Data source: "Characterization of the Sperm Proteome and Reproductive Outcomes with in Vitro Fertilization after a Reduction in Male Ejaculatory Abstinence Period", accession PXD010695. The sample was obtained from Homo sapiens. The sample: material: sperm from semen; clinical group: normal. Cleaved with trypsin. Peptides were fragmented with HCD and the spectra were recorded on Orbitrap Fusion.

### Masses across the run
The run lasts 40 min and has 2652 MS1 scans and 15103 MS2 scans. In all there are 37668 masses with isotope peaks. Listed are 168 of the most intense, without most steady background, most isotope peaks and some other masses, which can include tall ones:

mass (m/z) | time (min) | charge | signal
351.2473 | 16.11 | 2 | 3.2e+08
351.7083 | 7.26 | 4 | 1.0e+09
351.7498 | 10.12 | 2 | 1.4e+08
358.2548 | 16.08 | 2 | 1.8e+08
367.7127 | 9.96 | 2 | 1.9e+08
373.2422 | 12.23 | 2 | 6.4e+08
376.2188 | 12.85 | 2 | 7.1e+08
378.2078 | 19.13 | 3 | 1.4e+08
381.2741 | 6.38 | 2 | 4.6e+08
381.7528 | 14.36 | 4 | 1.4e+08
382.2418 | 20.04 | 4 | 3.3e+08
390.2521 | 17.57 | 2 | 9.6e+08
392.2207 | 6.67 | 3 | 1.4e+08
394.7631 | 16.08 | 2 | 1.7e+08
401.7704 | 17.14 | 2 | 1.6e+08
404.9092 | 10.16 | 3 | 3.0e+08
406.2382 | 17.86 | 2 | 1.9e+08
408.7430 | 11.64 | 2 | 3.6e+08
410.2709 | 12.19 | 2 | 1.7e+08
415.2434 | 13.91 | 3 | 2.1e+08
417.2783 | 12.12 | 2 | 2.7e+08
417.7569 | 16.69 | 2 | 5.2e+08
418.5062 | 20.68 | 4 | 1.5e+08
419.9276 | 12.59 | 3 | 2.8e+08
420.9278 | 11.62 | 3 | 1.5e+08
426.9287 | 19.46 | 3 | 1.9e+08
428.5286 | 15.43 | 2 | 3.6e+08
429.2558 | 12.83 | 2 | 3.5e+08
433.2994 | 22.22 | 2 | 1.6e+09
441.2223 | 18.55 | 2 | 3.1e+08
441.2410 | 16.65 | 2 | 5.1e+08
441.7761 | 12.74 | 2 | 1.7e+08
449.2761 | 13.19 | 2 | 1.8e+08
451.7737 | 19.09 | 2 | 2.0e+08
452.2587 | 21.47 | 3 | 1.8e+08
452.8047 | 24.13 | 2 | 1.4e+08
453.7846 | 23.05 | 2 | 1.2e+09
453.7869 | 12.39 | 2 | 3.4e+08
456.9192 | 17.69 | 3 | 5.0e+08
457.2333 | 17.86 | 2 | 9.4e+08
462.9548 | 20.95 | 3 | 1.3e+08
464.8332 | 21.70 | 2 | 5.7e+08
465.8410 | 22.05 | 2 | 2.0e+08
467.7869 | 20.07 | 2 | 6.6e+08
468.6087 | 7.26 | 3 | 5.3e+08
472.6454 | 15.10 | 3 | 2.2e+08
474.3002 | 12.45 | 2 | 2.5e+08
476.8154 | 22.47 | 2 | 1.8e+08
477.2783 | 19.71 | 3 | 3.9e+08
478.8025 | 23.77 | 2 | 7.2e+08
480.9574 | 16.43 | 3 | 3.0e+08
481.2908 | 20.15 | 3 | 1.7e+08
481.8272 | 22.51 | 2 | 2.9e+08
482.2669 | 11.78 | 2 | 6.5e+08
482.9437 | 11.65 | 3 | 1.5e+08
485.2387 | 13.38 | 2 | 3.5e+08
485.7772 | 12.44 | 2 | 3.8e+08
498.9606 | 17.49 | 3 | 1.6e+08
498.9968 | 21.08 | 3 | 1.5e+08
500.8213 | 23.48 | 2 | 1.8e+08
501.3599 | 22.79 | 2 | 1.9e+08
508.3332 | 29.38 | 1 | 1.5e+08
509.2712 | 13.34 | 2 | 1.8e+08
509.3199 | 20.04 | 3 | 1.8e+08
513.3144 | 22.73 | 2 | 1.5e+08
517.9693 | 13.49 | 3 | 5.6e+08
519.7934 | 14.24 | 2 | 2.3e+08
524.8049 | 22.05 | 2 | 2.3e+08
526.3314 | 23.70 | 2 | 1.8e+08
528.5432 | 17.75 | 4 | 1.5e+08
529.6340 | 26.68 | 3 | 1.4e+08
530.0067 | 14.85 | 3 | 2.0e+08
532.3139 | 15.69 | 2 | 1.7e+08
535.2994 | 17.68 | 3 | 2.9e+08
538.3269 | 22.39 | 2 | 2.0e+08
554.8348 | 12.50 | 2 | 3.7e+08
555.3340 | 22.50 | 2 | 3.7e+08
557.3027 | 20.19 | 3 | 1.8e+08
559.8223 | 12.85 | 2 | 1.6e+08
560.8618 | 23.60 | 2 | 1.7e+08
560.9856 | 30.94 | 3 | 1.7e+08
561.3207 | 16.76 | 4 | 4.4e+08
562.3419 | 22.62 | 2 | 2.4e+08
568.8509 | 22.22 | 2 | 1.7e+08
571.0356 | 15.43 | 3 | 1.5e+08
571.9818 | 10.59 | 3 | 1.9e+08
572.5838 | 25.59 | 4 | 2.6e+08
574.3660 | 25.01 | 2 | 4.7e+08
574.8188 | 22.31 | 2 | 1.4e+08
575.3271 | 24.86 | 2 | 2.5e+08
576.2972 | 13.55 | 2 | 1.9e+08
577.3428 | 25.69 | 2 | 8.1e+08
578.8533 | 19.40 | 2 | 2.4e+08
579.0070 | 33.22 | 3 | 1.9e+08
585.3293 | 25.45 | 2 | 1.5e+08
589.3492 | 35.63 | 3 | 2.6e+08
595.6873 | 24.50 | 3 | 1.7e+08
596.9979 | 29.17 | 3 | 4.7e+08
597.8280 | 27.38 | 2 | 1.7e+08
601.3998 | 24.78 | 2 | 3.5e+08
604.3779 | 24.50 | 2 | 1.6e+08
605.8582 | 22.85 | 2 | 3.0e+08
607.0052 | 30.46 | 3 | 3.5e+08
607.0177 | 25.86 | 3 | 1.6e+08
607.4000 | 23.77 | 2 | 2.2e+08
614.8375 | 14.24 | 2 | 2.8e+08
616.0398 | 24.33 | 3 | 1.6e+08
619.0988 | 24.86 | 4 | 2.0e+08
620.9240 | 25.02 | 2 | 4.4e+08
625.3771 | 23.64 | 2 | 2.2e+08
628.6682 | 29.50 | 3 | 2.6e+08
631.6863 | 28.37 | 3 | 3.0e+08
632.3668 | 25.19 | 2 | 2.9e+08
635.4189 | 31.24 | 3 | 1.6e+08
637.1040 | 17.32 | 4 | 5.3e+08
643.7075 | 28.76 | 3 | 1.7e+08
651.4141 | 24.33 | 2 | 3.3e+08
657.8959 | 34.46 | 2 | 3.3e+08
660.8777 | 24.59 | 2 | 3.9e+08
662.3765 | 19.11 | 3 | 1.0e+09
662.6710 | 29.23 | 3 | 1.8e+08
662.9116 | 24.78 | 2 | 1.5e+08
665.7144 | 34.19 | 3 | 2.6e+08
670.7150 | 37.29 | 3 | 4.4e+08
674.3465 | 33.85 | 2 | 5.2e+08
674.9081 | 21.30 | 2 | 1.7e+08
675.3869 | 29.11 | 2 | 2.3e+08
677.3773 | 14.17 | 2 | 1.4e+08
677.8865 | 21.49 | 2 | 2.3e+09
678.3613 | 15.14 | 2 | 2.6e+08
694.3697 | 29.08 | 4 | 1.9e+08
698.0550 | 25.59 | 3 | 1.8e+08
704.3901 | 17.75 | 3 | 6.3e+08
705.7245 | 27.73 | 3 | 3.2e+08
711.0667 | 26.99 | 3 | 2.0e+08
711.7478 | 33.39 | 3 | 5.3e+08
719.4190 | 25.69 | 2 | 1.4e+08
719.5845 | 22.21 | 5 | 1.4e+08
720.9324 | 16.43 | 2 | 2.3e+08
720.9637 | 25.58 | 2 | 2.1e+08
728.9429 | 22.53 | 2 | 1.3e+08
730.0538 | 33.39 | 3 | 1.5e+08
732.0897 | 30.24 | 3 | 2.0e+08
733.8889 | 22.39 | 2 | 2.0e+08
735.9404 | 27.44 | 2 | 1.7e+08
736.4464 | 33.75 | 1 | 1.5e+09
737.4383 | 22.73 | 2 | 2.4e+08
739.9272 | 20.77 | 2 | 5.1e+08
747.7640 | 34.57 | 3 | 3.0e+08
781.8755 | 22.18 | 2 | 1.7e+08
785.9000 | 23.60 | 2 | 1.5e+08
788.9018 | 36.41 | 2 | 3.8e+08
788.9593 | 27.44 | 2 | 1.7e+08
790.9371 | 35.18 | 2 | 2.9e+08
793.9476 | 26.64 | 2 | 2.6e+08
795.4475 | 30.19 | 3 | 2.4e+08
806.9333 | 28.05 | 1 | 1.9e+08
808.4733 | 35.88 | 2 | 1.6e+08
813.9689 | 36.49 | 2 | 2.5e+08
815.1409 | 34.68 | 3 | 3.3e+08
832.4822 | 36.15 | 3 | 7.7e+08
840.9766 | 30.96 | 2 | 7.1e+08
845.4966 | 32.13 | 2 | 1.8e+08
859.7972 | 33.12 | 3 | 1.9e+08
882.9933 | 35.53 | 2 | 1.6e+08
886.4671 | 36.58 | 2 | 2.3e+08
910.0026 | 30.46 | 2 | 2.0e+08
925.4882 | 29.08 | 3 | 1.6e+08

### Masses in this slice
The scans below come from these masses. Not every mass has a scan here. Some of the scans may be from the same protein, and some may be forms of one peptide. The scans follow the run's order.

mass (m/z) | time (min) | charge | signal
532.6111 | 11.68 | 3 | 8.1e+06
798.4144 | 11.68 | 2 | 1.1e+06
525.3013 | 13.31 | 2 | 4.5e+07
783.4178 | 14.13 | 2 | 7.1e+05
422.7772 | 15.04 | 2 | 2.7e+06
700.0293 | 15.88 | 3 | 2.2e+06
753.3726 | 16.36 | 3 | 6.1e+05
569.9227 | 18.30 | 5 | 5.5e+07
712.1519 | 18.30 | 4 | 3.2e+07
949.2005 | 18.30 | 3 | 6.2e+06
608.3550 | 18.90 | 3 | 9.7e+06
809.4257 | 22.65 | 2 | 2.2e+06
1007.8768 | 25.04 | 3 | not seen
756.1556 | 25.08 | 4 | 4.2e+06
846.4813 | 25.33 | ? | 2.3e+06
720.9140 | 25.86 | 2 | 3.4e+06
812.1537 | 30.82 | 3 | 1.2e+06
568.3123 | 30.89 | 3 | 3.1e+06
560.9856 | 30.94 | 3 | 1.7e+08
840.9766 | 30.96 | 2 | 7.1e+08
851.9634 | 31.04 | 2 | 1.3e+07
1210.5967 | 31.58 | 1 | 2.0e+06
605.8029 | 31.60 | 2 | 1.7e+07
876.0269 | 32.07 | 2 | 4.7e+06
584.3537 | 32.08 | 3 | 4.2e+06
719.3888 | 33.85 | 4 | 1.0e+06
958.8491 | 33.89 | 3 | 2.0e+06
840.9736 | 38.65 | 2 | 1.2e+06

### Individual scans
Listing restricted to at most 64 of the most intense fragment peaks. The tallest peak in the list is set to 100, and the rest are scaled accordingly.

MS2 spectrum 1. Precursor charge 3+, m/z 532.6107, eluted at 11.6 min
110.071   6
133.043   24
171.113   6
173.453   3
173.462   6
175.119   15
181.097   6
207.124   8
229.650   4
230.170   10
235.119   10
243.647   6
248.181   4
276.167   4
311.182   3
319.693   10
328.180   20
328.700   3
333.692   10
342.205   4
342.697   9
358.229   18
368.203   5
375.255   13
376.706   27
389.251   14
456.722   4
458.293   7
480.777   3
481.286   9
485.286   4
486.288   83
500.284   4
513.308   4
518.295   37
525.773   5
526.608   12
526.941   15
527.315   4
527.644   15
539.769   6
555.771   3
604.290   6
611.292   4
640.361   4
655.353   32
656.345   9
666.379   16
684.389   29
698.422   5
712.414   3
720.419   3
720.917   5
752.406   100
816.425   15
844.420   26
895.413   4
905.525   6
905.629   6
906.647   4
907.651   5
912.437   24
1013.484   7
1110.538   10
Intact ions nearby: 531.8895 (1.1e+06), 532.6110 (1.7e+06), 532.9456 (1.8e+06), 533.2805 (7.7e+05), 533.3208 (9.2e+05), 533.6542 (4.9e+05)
Leading candidate: (tmt)-QQPTC(cam)PHELTR (confident, 99%)
Fragment matches: 110.07 Imm-H, 133.04 Imm-C(cam), 175.12 y_1, 207.12 int PH-CO, 230.17 intact tag, 235.12 int PH, 276.17 y_2, 328.18 y_5++, 358.23 b_1, 376.71 y_6++, 389.25 y_3, 456.72 y_7++, 458.29 a_2, 486.29 b_2, 500.28 y_4-H2O, 518.30 y_4, 526.61 precursor-H2O+++, 526.94 precursor-NH3+++, 539.77 b_7++, 555.77 y_9++, 604.29 b_8++, 611.29 y_10-NH3++, 655.35 y_5, 666.38 b_4-H2O, 684.39 b_4, 752.41 y_6, 816.43 a_5, 844.42 b_5, 895.41 y_7-NH3, 912.44 y_7, 1013.48 y_8, 1110.54 y_9

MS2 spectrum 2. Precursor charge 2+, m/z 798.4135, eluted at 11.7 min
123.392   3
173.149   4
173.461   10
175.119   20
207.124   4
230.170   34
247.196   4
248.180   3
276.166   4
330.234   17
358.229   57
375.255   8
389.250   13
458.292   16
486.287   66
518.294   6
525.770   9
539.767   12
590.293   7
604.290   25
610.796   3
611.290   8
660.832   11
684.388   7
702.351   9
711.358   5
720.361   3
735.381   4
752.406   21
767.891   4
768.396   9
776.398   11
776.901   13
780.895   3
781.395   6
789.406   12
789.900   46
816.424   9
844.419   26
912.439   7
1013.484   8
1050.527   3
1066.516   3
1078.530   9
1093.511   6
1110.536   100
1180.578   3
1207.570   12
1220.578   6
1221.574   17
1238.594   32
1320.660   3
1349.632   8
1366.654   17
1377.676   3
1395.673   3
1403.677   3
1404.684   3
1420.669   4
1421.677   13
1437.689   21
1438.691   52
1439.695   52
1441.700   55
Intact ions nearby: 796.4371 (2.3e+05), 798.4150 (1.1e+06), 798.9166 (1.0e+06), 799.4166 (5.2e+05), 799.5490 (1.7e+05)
The same neutral mass as scan 1, at another charge and at about the same time. Shared peaks include scan 1's y_1, y_2, y_3, y_4, y_6, y_7, y_8 and y_9.
Leading candidate: (tmt)-QQPTC(cam)PHELTR (confident, 99%)
Fragment matches: 175.12 y_1, 230.17 intact tag, 276.17 y_2, 330.23 a_1, 358.23 b_1, 389.25 y_3, 458.29 a_2, 486.29 b_2, 518.29 y_4, 539.77 b_7++, 604.29 b_8++, 610.80 y_10-H2O++, 611.29 y_10-NH3++, 660.83 b_9++, 684.39 b_4, 702.35 b_10-H2O++, 711.36 b_10++, 735.38 y_6-NH3, 752.41 y_6, 789.41 precursor-H2O++, 789.90 precursor-NH3++, 816.42 a_5, 844.42 b_5, 912.44 y_7, 1013.48 y_8, 1078.53 b_7, 1093.51 y_9-NH3, 1110.54 y_9, 1207.57 b_8, 1220.58 y_10-H2O, 1221.57 y_10-NH3, 1238.59 y_10, 1320.66 b_9, 1404.68 b_10-NH3

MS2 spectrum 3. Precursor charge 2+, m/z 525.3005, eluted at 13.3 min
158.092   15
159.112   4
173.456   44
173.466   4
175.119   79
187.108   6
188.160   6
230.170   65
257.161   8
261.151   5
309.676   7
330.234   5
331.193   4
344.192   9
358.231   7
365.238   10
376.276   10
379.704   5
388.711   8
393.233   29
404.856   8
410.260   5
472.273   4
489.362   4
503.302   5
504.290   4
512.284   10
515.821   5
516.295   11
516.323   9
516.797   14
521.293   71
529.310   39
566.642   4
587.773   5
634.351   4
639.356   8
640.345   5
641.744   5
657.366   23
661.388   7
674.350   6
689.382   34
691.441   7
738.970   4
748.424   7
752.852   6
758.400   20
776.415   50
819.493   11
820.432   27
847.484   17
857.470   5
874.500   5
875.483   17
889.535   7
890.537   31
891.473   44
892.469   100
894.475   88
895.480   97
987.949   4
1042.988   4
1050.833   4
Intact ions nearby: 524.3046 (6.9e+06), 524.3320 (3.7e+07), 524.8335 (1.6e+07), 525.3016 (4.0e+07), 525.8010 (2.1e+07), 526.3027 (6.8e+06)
Leading candidate: (tmt)-YQPASVR (confident, 99%)
Fragment matches: 158.09 y_1-NH3, 175.12 y_1, 230.17 intact tag, 257.16 y_2-NH3, 344.19 y_3-NH3, 365.24 a_1, 393.23 b_1, 512.28 y_5-NH3, 516.30 precursor-H2O++, 516.80 precursor-H2O++ isotope, 521.29 b_2, 529.31 y_5, 639.36 y_6-H2O, 640.35 y_6-NH3, 657.37 y_6, 661.39 a_4, 689.38 b_4, 748.42 a_5, 758.40 b_5-H2O, 776.42 b_5, 847.48 a_6, 857.47 b_6-H2O, 875.48 b_6

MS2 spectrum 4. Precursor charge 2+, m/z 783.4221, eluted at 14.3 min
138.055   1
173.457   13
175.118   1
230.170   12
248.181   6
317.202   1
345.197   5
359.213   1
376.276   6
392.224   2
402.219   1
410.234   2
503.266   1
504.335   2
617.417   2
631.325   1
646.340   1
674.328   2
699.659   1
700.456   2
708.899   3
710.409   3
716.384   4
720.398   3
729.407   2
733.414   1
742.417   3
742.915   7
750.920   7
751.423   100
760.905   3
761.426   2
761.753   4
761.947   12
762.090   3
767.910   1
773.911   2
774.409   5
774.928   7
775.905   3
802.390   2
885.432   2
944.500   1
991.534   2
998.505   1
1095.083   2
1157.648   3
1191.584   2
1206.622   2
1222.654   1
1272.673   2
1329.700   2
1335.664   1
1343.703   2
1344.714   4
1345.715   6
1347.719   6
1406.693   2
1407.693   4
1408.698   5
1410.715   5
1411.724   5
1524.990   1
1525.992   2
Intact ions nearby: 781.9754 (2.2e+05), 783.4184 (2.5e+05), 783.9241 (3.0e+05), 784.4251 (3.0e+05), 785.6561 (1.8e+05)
Leading candidate: (tmt)-DGTGNQM(ox)LQK(tmt) (fairly confident, 90%)
Fragment matches: 230.17 intact tag, 317.20 a_1, 345.20 b_1, 376.28 y_1, 402.22 b_2, 503.27 b_3, 504.34 y_2, 617.42 y_3, 646.34 a_5, 674.33 b_5, 700.46 y_4-CH4SO, 751.42 precursor-CH4SO++, 802.39 b_6, 885.43 b_7-CH4SO, 998.51 b_8-CH4SO, 1157.65 y_9-CH4SO

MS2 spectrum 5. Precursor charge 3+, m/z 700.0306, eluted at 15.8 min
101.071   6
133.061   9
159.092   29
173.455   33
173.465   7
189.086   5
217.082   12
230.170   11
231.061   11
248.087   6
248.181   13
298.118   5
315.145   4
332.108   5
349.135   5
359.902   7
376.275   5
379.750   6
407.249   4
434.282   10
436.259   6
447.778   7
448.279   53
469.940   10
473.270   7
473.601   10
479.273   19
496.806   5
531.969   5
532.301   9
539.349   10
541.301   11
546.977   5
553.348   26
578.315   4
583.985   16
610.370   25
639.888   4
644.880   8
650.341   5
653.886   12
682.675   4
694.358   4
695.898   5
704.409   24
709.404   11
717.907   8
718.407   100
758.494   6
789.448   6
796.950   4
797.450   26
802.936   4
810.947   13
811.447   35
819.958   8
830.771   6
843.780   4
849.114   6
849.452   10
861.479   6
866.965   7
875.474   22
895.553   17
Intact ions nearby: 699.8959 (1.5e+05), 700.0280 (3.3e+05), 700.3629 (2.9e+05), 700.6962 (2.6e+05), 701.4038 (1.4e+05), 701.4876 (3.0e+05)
Leading candidate: (tmt)-GNK(tmt)HPINSEWQTDN (confident, 99%)
Fragment matches: 101.07 Imm-Q, 133.06 y_1, 159.09 Imm-W, 189.09 int SE-CO, 217.08 int SE, 230.17 intact tag, 231.06 y_2-NH3, 248.09 y_2, 315.15 int WQ, 332.11 y_3-NH3, 349.14 y_3, 379.75 b_3++, 448.28 b_4++, 496.81 b_5++, 553.35 b_6++, 610.37 b_7++, 644.88 b_8-H2O++, 653.89 b_8++, 694.36 precursor-NH3+++, 709.40 b_9-H2O++, 718.41 b_9++, 758.49 b_3, 802.94 b_10-NH3++, 811.45 b_10++, 866.97 b_11-NH3++, 875.47 b_11++, 895.55 b_4

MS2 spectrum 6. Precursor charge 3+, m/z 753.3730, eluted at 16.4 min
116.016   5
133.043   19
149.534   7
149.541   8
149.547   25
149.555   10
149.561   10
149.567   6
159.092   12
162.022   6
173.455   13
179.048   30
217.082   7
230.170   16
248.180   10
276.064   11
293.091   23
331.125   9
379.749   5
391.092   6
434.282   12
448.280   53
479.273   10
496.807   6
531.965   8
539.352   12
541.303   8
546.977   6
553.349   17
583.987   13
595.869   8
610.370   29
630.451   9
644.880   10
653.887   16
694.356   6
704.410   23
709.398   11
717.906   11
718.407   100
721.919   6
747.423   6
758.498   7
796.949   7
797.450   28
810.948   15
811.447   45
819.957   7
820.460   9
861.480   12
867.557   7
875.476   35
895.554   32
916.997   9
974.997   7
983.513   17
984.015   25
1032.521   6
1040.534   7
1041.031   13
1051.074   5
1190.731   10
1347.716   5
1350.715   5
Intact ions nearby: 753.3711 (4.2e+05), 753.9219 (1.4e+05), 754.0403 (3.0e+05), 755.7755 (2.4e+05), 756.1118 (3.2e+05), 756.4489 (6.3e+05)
Relative to scan 5, this peptide measures about 160.03 Da heavier. The peaks in common include scan 5's b_4++, b_5++, b_6++, b_7++, b_8++, b_9++, b_10++ and b_11++. Moved by the same mass: that scan's y_1 to 293.09 (y_2 here).
Leading candidate: (tmt)-GNK(tmt)HPINSEWQTDNC(cam) (confident, 99%)
Fragment matches: 133.04 Imm-C(cam), 159.09 Imm-W, 179.05 y_1, 217.08 int SE, 230.17 intact tag, 276.06 y_2-NH3, 293.09 y_2, 331.13 int NSE, 379.75 b_3++, 391.09 y_3-NH3, 448.28 b_4++, 496.81 b_5++, 553.35 b_6++, 610.37 b_7++, 644.88 b_8-H2O++, 653.89 b_8++, 709.40 b_9-H2O++, 718.41 b_9++, 758.50 b_3, 811.45 b_10++, 867.56 a_4, 875.48 b_11++, 895.55 b_4, 917.00 b_12-H2O++, 975.00 b_13-NH3++, 983.51 b_13++, 984.02 b_13++ isotope, 1040.53 b_14++, 1041.03 b_14++ isotope

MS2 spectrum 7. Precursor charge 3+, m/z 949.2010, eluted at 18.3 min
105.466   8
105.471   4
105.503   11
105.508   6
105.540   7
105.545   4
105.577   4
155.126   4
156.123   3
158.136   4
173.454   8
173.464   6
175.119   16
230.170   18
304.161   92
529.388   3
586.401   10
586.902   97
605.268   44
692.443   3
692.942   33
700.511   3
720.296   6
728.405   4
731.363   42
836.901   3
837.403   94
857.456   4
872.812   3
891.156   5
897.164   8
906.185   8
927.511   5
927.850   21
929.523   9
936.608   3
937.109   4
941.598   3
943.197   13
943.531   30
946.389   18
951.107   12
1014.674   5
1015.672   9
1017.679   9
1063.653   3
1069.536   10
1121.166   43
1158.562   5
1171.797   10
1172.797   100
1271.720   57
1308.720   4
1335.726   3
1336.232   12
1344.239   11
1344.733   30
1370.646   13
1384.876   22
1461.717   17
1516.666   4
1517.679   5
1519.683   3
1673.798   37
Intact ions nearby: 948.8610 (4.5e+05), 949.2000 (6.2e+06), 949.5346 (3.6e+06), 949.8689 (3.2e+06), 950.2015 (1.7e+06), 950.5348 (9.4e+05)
Leading candidate: (tmt)-K(tmt)IK(tmt)DPDASK(tmt)PEDWDER (confident, 99%)
Fragment matches: 175.12 y_1, 230.17 intact tag, 304.16 y_2, 529.39 b_3++, 586.90 b_4++, 605.27 y_4, 692.94 b_6++, 700.51 b_2, 720.30 y_5, 731.36 y_10++, 837.40 y_12++, 941.60 b_9-H2O++, 943.20 precursor-H2O+++, 943.53 precursor-NH3+++, 946.39 y_7, 1063.65 b_11++, 1121.17 b_12++, 1172.80 b_4, 1271.72 b_14++, 1336.23 b_15++, 1384.88 b_6, 1461.72 y_10, 1673.80 y_12

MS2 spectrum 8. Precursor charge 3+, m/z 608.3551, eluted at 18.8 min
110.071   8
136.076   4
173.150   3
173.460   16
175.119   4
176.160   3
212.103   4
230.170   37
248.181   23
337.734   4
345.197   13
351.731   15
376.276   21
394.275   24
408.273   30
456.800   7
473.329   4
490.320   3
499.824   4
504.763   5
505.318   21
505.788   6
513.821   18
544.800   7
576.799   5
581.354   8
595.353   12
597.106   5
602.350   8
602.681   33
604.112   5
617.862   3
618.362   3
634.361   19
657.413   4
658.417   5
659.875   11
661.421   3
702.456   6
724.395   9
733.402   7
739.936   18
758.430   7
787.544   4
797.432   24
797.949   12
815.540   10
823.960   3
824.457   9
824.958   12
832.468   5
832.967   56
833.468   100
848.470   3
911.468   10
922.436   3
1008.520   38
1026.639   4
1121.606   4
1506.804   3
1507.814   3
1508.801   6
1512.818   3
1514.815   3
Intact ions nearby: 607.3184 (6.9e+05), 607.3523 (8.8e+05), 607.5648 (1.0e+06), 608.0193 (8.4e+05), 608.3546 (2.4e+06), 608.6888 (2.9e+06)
Leading candidate: (tmt)-DK(tmt)LPNYEEK(tmt) (confident, 99%)
Fragment matches: 136.08 Imm-Y, 212.10 int PN, 230.17 intact tag, 345.20 b_1, 351.73 b_2++, 376.28 y_1, 408.27 b_3++, 456.80 b_4++, 504.76 y_6++, 505.32 y_2, 513.82 b_5++, 595.35 b_6++, 602.35 precursor-H2O+++, 602.68 precursor-NH3+++, 634.36 y_3, 659.88 b_7++, 702.46 b_2, 724.40 b_8++, 739.94 y_8++, 787.54 a_3, 797.43 y_4, 815.54 b_3, 911.47 y_5, 1008.52 y_6, 1026.64 b_5, 1121.61 y_7

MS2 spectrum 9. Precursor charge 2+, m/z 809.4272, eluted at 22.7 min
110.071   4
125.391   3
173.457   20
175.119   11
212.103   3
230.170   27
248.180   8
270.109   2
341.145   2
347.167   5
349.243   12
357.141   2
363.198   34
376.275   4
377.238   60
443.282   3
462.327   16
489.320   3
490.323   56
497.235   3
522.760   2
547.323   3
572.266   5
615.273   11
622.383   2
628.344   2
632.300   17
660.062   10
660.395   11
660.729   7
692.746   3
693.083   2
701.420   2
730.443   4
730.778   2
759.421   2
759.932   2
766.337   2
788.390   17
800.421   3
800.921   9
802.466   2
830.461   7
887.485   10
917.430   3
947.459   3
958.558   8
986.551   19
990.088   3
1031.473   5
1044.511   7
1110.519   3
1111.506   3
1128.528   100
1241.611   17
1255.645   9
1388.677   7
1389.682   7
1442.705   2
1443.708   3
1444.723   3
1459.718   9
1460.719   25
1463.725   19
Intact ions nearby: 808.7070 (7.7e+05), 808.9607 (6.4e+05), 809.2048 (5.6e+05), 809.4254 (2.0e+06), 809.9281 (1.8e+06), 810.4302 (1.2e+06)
Leading candidate: (tmt)-FIPNEGVPGDSTR (confident, 99%)
Fragment matches: 175.12 y_1, 212.10 int PN, 230.17 intact tag, 270.11 int PGD, 341.15 int PNE, 349.24 a_1, 357.14 int PGDS, 363.20 y_3, 377.24 b_1, 462.33 a_2, 490.32 b_2, 497.24 int PNEGV, 615.27 y_6-NH3, 632.30 y_6, 701.42 b_4, 788.39 y_8, 800.42 precursor-H2O++, 802.47 a_5, 830.46 b_5, 887.49 b_6, 917.43 y_9, 958.56 a_7, 986.55 b_7, 1031.47 y_10, 1110.52 y_11-H2O, 1111.51 y_11-NH3, 1128.53 y_11, 1241.61 y_12, 1255.65 b_10

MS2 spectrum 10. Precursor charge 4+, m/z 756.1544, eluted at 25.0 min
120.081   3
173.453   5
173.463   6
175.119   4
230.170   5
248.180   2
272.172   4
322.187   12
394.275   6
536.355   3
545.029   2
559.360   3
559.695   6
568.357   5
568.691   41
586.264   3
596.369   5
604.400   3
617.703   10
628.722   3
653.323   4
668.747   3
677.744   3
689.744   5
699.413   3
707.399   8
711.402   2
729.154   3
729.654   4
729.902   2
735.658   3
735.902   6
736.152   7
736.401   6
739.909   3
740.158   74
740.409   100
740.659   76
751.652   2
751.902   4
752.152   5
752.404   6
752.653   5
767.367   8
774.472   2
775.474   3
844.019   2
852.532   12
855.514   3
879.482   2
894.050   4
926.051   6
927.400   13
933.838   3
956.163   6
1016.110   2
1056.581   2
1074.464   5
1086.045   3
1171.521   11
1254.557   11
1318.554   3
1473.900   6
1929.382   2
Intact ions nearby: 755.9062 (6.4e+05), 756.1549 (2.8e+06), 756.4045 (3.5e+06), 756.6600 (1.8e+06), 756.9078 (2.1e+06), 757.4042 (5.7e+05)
Leading candidate: (tmt)-SLK(tmt)PLARPPGLDM(ox)PFC(cam)NTTEFR (fairly confident, 90%)
Fragment matches: 120.08 Imm-F, 175.12 y_1, 230.17 intact tag, 322.19 y_2, 394.28 b_3++, 568.69 b_12+++, 586.26 y_9++, 604.40 b_7-NH3++, 617.70 b_13+++, 653.32 y_5, 740.16 precursor-CH4SO++++, 740.41 precursor-CH4SO++++ isotope, 740.66 precursor-CH4SO++++ 2nd isotope, 751.65 precursor-H2O++++, 751.90 precursor-NH3++++, 752.15 precursor-NH3++++ isotope, 752.40 precursor-NH3++++ 2nd isotope, 752.65 precursor-NH3++++ 3rd isotope, 767.37 y_6, 844.02 b_12-NH3++, 852.53 b_12++, 926.05 b_13++, 927.40 y_7, 1074.46 y_8, 1171.52 y_9, 1254.56 y_10-CH4SO, 1318.55 y_10

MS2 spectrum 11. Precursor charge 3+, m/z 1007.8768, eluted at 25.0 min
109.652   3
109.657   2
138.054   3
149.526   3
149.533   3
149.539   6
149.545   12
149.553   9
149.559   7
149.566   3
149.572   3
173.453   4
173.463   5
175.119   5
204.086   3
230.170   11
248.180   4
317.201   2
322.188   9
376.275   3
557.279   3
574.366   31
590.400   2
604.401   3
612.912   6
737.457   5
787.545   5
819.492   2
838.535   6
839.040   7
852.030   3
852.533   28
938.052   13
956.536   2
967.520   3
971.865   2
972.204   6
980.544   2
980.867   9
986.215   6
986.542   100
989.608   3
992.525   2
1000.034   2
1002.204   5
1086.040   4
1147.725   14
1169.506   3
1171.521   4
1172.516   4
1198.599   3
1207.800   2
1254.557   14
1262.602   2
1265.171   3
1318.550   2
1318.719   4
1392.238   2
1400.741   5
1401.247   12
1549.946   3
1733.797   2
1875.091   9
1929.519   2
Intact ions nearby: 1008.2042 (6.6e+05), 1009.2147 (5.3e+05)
The same neutral mass as scan 10, in a different charge state and at about the same time. Shared peaks include scan 10's b_12++, y_1, y_2, y_9 and y_10.
Leading candidate: (tmt)-SLK(tmt)PLARPPGLDM(ox)PFC(cam)NTTEFR (fairly confident, 90%)
Fragment matches: 175.12 y_1, 230.17 intact tag, 317.20 b_1, 322.19 y_2, 604.40 b_7-NH3++, 612.91 b_7++, 787.55 b_3, 852.53 b_12++, 986.54 precursor-CH4SO+++, 1002.20 precursor-NH3+++, 1171.52 y_9, 1172.52 y_9 isotope, 1207.80 b_7-NH3, 1254.56 y_10-CH4SO, 1318.55 y_10, 1733.80 y_15-CH4SO

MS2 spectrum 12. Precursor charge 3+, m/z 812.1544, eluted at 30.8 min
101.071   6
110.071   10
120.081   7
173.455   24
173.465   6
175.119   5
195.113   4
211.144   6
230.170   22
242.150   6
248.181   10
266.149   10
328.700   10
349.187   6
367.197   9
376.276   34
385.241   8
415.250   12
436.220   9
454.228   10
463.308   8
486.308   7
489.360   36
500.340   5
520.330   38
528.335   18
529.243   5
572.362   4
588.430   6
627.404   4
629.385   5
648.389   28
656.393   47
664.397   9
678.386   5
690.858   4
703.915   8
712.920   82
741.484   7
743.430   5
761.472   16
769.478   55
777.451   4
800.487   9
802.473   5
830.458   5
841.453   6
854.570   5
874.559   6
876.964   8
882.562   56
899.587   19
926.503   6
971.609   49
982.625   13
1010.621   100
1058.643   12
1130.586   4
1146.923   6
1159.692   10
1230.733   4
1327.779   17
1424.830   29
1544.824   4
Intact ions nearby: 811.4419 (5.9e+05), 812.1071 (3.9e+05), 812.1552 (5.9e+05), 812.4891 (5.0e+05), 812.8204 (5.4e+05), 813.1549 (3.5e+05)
Leading candidate: (tmt)-GQIQLLQPPATSPLLQGSK(tmt) (confident, 99%)
Fragment matches: 101.07 Imm-Q, 195.11 int PP, 211.14 int PL, 230.17 intact tag, 242.15 int QI, 266.15 int PPA, 367.20 int PPAT, 376.28 y_1, 415.25 b_2, 454.23 int PPATS, 463.31 y_2, 486.31 y_7++, 500.34 a_3, 520.33 y_3, 528.34 b_3, 648.39 y_4, 656.39 b_4, 664.40 y_11++, 703.92 y_12-H2O++, 712.92 y_12++, 741.48 a_5, 761.47 y_5, 769.48 b_5, 854.57 a_6, 874.56 y_6, 882.56 b_6, 971.61 y_7, 982.63 a_7, 1010.62 b_7, 1058.64 y_8, 1159.69 y_9, 1230.73 y_10, 1327.78 y_11, 1424.83 y_12

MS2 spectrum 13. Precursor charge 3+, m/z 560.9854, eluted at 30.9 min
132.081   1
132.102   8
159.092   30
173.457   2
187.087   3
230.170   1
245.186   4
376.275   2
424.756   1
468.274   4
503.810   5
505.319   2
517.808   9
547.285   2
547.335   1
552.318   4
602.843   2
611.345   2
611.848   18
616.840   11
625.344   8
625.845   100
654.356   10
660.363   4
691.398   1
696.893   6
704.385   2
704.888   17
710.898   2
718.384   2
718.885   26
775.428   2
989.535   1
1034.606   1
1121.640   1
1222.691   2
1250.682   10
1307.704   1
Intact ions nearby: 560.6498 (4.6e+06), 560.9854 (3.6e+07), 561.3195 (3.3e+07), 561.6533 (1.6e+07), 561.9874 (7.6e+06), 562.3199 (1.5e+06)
Leading candidate: (tmt)-K(tmt)TC(cam)SVSEWII (confident, 99%)
Fragment matches: 132.10 y_1, 159.09 Imm-W, 230.17 intact tag, 245.19 y_2, 424.76 b_3++, 468.27 b_4++, 517.81 b_5++, 552.32 b_6-H2O++, 616.84 b_7-H2O++, 625.85 b_7++, 718.89 b_8++, 775.43 b_9++, 1034.61 b_5, 1121.64 b_6, 1222.69 a_7, 1250.68 b_7

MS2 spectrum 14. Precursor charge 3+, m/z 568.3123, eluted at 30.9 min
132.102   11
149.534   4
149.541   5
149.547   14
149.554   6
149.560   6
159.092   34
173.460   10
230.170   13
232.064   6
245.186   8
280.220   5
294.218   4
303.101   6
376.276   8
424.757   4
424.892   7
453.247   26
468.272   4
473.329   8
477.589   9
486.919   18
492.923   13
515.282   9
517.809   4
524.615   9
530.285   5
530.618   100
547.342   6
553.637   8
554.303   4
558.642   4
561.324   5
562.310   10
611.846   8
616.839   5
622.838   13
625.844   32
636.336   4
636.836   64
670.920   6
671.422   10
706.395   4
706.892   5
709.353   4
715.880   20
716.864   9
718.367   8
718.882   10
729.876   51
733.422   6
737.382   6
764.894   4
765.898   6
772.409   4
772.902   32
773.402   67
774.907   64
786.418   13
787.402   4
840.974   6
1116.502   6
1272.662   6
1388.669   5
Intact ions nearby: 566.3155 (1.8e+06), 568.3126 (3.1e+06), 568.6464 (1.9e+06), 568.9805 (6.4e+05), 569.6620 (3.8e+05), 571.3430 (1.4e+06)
Compared with scan 13, this peptide measures about 21.98 Da heavier. Recurring here: that scan's b_3++, b_4++, b_5++, y_1 and y_2. Moved by the same mass, divided by the ion's charge: that scan's b_7 to 1272.66, b_7++ to 636.84, b_8++ to 729.88, b_9++ to 786.42.
Leading candidate: (tmt)-K(tmt)TC(cam)SVSEWII and a sodium ion in place of a proton (+21.982 Da), position not fixed by the fragments (fairly confident, 90%)
Fragment matches: 132.10 y_1, 159.09 Imm-W, 230.17 intact tag, 245.19 y_2, 294.22 b_1++, 424.76 b_3++, 468.27 b_4++, 517.81 b_5++, 561.32 b_6++, 562.31 precursor-H2O+++, 636.84 b_7++, 729.88 b_8++, 786.42 b_9++, 1116.50 y_9, 1272.66 b_7

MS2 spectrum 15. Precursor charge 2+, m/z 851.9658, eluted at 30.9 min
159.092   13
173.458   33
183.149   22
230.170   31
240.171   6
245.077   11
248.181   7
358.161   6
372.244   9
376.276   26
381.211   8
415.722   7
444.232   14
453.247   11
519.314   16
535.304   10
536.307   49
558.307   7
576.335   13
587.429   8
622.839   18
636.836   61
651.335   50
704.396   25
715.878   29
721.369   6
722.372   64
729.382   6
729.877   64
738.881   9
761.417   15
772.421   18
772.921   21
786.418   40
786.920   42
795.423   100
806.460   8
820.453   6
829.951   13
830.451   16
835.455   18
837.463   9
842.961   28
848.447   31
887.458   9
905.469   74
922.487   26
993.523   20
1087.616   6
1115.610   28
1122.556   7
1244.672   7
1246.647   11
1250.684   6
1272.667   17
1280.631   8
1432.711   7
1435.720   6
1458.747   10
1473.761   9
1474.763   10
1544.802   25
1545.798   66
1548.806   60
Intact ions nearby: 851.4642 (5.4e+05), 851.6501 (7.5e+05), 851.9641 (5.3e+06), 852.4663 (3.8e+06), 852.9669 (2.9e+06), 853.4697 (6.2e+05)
The same neutral mass and time as scan 14, whose b_7, b_7++, b_8++ and b_9++ recur. So it is probably the same peptide, although on its own this scan gives no match.
Leading candidate: unidentified

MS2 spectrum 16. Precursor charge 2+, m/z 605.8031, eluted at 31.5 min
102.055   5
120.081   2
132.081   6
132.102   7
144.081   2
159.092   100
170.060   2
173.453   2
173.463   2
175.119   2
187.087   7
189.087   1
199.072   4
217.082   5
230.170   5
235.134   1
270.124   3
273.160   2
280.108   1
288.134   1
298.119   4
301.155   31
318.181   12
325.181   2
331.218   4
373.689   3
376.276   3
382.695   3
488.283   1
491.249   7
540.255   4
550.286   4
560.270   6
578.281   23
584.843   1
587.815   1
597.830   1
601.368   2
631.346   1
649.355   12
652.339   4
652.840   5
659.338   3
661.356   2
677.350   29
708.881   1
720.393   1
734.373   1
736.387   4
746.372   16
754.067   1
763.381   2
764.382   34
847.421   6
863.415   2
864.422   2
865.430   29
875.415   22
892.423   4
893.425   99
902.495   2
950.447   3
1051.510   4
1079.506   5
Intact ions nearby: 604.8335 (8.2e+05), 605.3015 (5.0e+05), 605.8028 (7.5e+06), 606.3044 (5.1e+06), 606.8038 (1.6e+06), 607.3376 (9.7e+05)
Leading candidate: (tmt)-TC(cam)SVSEWI (confident, 99%)
Fragment matches: 102.06 Imm-E, 132.10 y_1, 159.09 Imm-W, 189.09 int SE-CO, 199.07 int SE-H2O, 217.08 int SE, 230.17 intact tag, 318.18 y_2, 331.22 b_1, 491.25 b_2, 550.29 a_3, 560.27 b_3-H2O, 578.28 b_3, 649.36 a_4, 659.34 b_4-H2O, 677.35 b_4, 736.39 a_5, 746.37 b_5-H2O, 764.38 b_5, 865.43 a_6, 875.42 b_6-H2O, 893.43 b_6, 1051.51 a_7, 1079.51 b_7

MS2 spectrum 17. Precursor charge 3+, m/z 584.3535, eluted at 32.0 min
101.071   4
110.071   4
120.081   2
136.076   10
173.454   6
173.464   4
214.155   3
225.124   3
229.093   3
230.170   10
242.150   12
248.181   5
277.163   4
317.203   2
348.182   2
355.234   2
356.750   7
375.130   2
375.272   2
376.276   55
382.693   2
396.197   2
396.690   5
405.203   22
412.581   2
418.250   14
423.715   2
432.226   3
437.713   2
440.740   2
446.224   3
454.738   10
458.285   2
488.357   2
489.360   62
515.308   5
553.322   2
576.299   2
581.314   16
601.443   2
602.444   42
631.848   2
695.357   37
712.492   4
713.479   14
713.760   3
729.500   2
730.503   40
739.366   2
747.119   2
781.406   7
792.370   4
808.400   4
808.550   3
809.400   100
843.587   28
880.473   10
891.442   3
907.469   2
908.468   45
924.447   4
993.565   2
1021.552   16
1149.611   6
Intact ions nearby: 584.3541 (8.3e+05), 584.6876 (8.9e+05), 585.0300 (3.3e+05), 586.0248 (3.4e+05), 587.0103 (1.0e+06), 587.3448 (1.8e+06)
Leading candidate: (tmt)-STYNNVLQLIK(tmt) (confident, 99%)
Fragment matches: 101.07 Imm-Q, 136.08 Imm-Y, 214.16 int LQ-CO, 229.09 int NN, 230.17 intact tag, 242.15 int LQ, 317.20 b_1, 355.23 int LQL, 376.28 y_1, 418.25 b_2, 489.36 y_2, 553.32 a_3, 581.31 b_3, 602.44 y_3, 695.36 b_4, 712.49 y_4-H2O, 713.48 y_4-NH3, 730.50 y_4, 781.41 a_5, 792.37 b_5-NH3, 809.40 b_5, 843.59 y_5, 880.47 a_6, 891.44 b_6-NH3, 908.47 b_6, 1021.55 b_7, 1149.61 b_8

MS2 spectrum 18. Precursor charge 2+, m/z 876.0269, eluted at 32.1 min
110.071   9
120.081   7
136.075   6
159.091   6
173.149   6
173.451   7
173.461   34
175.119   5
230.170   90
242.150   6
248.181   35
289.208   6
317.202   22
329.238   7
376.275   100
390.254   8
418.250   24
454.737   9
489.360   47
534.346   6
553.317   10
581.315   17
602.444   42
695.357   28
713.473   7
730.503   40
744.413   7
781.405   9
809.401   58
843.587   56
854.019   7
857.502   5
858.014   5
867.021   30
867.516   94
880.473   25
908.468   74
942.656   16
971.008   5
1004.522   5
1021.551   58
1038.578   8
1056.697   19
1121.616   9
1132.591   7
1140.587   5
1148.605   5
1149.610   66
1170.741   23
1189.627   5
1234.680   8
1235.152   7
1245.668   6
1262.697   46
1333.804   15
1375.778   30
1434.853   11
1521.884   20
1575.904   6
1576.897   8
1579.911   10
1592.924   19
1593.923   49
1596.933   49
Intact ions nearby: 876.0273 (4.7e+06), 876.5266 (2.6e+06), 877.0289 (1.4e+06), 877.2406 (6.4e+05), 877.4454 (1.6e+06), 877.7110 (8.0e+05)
Same neutral mass as scan 17, in a different charge state and at about the same time. The peaks in common include that scan's b_6, b_7, b_8, y_1, y_2, y_3, y_4 and y_5.
Leading candidate: (tmt)-STYNNVLQLIK(tmt) (confident, 99%)
Fragment matches: 136.08 Imm-Y, 230.17 intact tag, 242.15 int LQ, 289.21 a_1, 317.20 b_1, 376.28 y_1, 390.25 a_2, 418.25 b_2, 489.36 y_2, 553.32 a_3, 581.32 b_3, 602.44 y_3, 695.36 b_4, 713.47 y_4-NH3, 730.50 y_4, 781.41 a_5, 809.40 b_5, 843.59 y_5, 867.02 precursor-H2O++, 867.52 precursor-NH3++, 880.47 a_6, 908.47 b_6, 942.66 y_6, 1004.52 b_7-NH3, 1021.55 b_7, 1056.70 y_7, 1121.62 a_8, 1132.59 b_8-NH3, 1149.61 b_8, 1170.74 y_8, 1245.67 b_9-NH3, 1262.70 b_9, 1333.80 y_9, 1375.78 b_10, 1434.85 y_10

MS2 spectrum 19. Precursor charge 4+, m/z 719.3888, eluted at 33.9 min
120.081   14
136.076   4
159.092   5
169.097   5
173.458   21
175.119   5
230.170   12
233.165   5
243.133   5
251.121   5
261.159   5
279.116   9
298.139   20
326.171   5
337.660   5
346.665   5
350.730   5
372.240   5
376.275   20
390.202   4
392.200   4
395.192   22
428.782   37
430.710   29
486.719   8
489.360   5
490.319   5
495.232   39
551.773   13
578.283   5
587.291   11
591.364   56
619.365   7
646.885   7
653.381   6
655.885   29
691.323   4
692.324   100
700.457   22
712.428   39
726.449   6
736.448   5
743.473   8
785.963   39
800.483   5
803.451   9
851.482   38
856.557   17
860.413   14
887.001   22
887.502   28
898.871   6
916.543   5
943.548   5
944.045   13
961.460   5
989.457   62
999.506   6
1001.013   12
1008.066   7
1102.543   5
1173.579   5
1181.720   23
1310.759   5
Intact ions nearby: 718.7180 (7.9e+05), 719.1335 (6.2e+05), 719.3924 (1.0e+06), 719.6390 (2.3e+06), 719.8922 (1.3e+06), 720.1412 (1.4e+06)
Leading candidate: (tmt)-C(cam)TSNPAEIAMFLEPLDLPNK(tmt)R (confident, 99%)
Fragment matches: 120.08 Imm-F, 169.10 int PA, 175.12 y_1, 230.17 intact tag, 233.17 int FL-CO, 243.13 int EI, 251.12 int MF-CO, 261.16 int FL, 279.12 int MF, 298.14 int PAE, 326.17 int PLD, 372.24 y_4++, 390.20 b_1, 392.20 int MFL, 428.78 y_5++, 578.28 b_3, 591.36 y_8++, 646.89 y_9-H2O++, 655.89 y_9++, 692.32 b_4, 712.43 y_10++, 726.45 y_4-NH3, 743.47 y_4, 785.96 y_11++, 851.48 y_12++, 856.56 y_5, 860.41 b_6, 887.00 y_13++, 887.50 y_13++ isotope, 943.55 y_14++, 961.46 a_7, 989.46 b_7, 1008.07 y_15++, 1102.54 b_8, 1173.58 b_9, 1181.72 y_8, 1310.76 y_9

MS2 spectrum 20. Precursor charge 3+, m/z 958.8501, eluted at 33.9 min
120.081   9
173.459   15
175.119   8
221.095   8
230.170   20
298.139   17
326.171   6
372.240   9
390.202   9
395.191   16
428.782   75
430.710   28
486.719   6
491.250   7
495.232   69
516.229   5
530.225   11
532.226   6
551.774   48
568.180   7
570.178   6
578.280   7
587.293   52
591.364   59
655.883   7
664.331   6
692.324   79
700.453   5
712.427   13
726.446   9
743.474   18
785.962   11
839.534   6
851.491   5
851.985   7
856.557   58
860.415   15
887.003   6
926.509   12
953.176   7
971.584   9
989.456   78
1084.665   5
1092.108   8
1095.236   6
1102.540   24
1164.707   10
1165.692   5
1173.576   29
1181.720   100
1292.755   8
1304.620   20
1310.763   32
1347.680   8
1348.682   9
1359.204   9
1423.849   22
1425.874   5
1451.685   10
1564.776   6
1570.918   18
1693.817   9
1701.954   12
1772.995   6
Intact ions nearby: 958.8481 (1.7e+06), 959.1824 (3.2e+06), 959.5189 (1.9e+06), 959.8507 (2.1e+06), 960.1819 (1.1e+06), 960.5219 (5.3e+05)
Same neutral mass as scan 19, in a different charge state and at about the same time. Recurring here: that scan's y_5++, y_8, y_8++, y_9, y_9++, y_10++, y_11++ and y_13++.
Leading candidate: (tmt)-C(cam)TSNPAEIAMFLEPLDLPNK(tmt)R (confident, 99%)
Fragment matches: 120.08 Imm-F, 175.12 y_1, 230.17 intact tag, 298.14 int PAE, 326.17 int PLD, 372.24 y_4++, 390.20 b_1, 428.78 y_5++, 491.25 b_2, 578.28 b_3, 591.36 y_8++, 655.88 y_9++, 664.33 a_4, 692.32 b_4, 712.43 y_10++, 726.45 y_4-NH3, 743.47 y_4, 785.96 y_11++, 839.53 y_5-NH3, 856.56 y_5, 860.42 b_6, 887.00 y_13++, 953.18 precursor-NH3+++, 971.58 y_6, 989.46 b_7, 1084.67 y_7, 1092.11 y_17++, 1102.54 b_8, 1173.58 b_9, 1181.72 y_8, 1292.76 y_9-H2O, 1304.62 b_10, 1310.76 y_9, 1423.85 y_10, 1451.69 b_11, 1564.78 b_12, 1570.92 y_11, 1693.82 b_13, 1701.95 y_12, 1773.00 y_13

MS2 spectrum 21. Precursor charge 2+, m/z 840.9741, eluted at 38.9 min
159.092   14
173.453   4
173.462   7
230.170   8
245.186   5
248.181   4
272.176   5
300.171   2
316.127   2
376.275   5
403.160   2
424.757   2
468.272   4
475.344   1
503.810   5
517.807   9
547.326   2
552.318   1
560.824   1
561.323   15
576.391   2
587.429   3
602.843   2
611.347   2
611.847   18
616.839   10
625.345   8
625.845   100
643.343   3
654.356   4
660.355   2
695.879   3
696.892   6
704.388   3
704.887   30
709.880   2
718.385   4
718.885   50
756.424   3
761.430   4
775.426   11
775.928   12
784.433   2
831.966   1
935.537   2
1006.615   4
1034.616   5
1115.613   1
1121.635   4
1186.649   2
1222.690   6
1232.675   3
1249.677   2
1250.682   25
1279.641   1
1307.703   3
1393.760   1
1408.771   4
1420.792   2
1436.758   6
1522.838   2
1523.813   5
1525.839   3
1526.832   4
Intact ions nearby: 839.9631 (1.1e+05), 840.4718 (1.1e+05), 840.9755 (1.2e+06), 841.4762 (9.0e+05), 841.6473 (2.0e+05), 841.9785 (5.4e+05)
The same neutral mass as scan 13, at another charge, but 8 min later. Shared peaks include that scan's b_5, b_5++, b_6, b_7, b_7++, b_8++, b_9++ and y_2.
Leading candidate: (tmt)-K(tmt)TC(cam)SVSEWII (confident, 99%)
Fragment matches: 159.09 Imm-W, 230.17 intact tag, 245.19 y_2, 272.18 int WI-CO, 300.17 int WI, 316.13 int EW, 403.16 int SEW, 517.81 b_5++, 552.32 b_6-H2O++, 561.32 b_6++, 587.43 b_1, 616.84 b_7-H2O++, 625.85 b_7++, 709.88 b_8-H2O++, 718.89 b_8++, 775.43 b_9++, 775.93 b_9++ isotope, 831.97 precursor-H2O++, 935.54 b_4, 1006.62 a_5, 1034.62 b_5, 1121.64 b_6, 1222.69 a_7, 1232.68 b_7-H2O, 1250.68 b_7, 1408.77 a_8, 1436.76 b_8

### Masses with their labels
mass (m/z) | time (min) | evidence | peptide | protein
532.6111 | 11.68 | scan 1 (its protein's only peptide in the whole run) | (tmt)-QQPTC(cam)PHELTR | CFAP77 (rests on one peptide)
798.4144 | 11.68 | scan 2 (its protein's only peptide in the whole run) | (tmt)-QQPTC(cam)PHELTR | CFAP77 (rests on one peptide)
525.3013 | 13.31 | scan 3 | (tmt)-YQPASVR | SAXO1
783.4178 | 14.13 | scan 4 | (tmt)-DGTGNQM(ox)LQK(tmt) | a variant or close relative of VPS13A
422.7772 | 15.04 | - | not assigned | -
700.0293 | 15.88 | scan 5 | (tmt)-GNK(tmt)HPINSEWQTDN | MSMB
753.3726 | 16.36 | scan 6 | (tmt)-GNK(tmt)HPINSEWQTDNC(cam) | MSMB
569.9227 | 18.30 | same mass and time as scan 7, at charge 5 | (tmt)-K(tmt)IK(tmt)DPDASK(tmt)PEDWDER | CALR
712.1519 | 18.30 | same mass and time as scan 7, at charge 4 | (tmt)-K(tmt)IK(tmt)DPDASK(tmt)PEDWDER | CALR
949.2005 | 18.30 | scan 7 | (tmt)-K(tmt)IK(tmt)DPDASK(tmt)PEDWDER | CALR
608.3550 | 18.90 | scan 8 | (tmt)-DK(tmt)LPNYEEK(tmt) | ADI1
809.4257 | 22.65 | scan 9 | (tmt)-FIPNEGVPGDSTR | MSMB
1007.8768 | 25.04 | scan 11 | (tmt)-SLK(tmt)PLARPPGLDM(ox)PFC(cam)NTTEFR | SAXO1
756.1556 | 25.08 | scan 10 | (tmt)-SLK(tmt)PLARPPGLDM(ox)PFC(cam)NTTEFR | SAXO1
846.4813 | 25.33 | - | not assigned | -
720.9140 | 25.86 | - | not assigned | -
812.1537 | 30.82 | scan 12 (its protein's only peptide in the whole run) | (tmt)-GQIQLLQPPATSPLLQGSK(tmt) | SPATA32 (rests on one peptide)
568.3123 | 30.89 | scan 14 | (tmt)-K(tmt)TC(cam)SVSEWII and a sodium ion in place of a proton (+21.982 Da), position not fixed by the fragments | MSMB
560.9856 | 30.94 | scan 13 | (tmt)-K(tmt)TC(cam)SVSEWII | MSMB
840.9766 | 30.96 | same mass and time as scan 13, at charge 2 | (tmt)-K(tmt)TC(cam)SVSEWII | MSMB
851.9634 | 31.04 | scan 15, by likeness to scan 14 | (tmt)-K(tmt)TC(cam)SVSEWII and a sodium ion in place of a proton (+21.982 Da), position not fixed by the fragments | MSMB
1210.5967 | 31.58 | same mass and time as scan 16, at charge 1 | (tmt)-TC(cam)SVSEWI | MSMB
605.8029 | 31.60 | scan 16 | (tmt)-TC(cam)SVSEWI | MSMB
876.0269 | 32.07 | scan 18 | (tmt)-STYNNVLQLIK(tmt) | VPS13A
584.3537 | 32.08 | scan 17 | (tmt)-STYNNVLQLIK(tmt) | VPS13A
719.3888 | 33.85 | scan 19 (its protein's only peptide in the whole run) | (tmt)-C(cam)TSNPAEIAMFLEPLDLPNK(tmt)R | SENP8 (rests on one peptide)
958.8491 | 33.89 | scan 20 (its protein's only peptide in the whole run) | (tmt)-C(cam)TSNPAEIAMFLEPLDLPNK(tmt)R | SENP8 (rests on one peptide)
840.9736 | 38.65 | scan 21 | (tmt)-K(tmt)TC(cam)SVSEWII | MSMB

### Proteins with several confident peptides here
- Scans 3, 10 and 11: 2 peptides of Stabilizer of axonemal microtubules 1 (SAXO1, Q8IYX7). These scans cover residues 160-166 and 254-275 of its 474 residues.
- Scans 4, 17 and 18: 2 peptides of Intermembrane lipid transfer protein VPS13A (VPS13A, Q96RL7) or of its close relatives.
- Scans 5, 6, 9, 13, 14, 16 and 21: 5 peptides of Beta-microseminoprotein (MSMB, P08118). These scans cover residues 24-36, 43-57 and 105-114 of its 114 residues.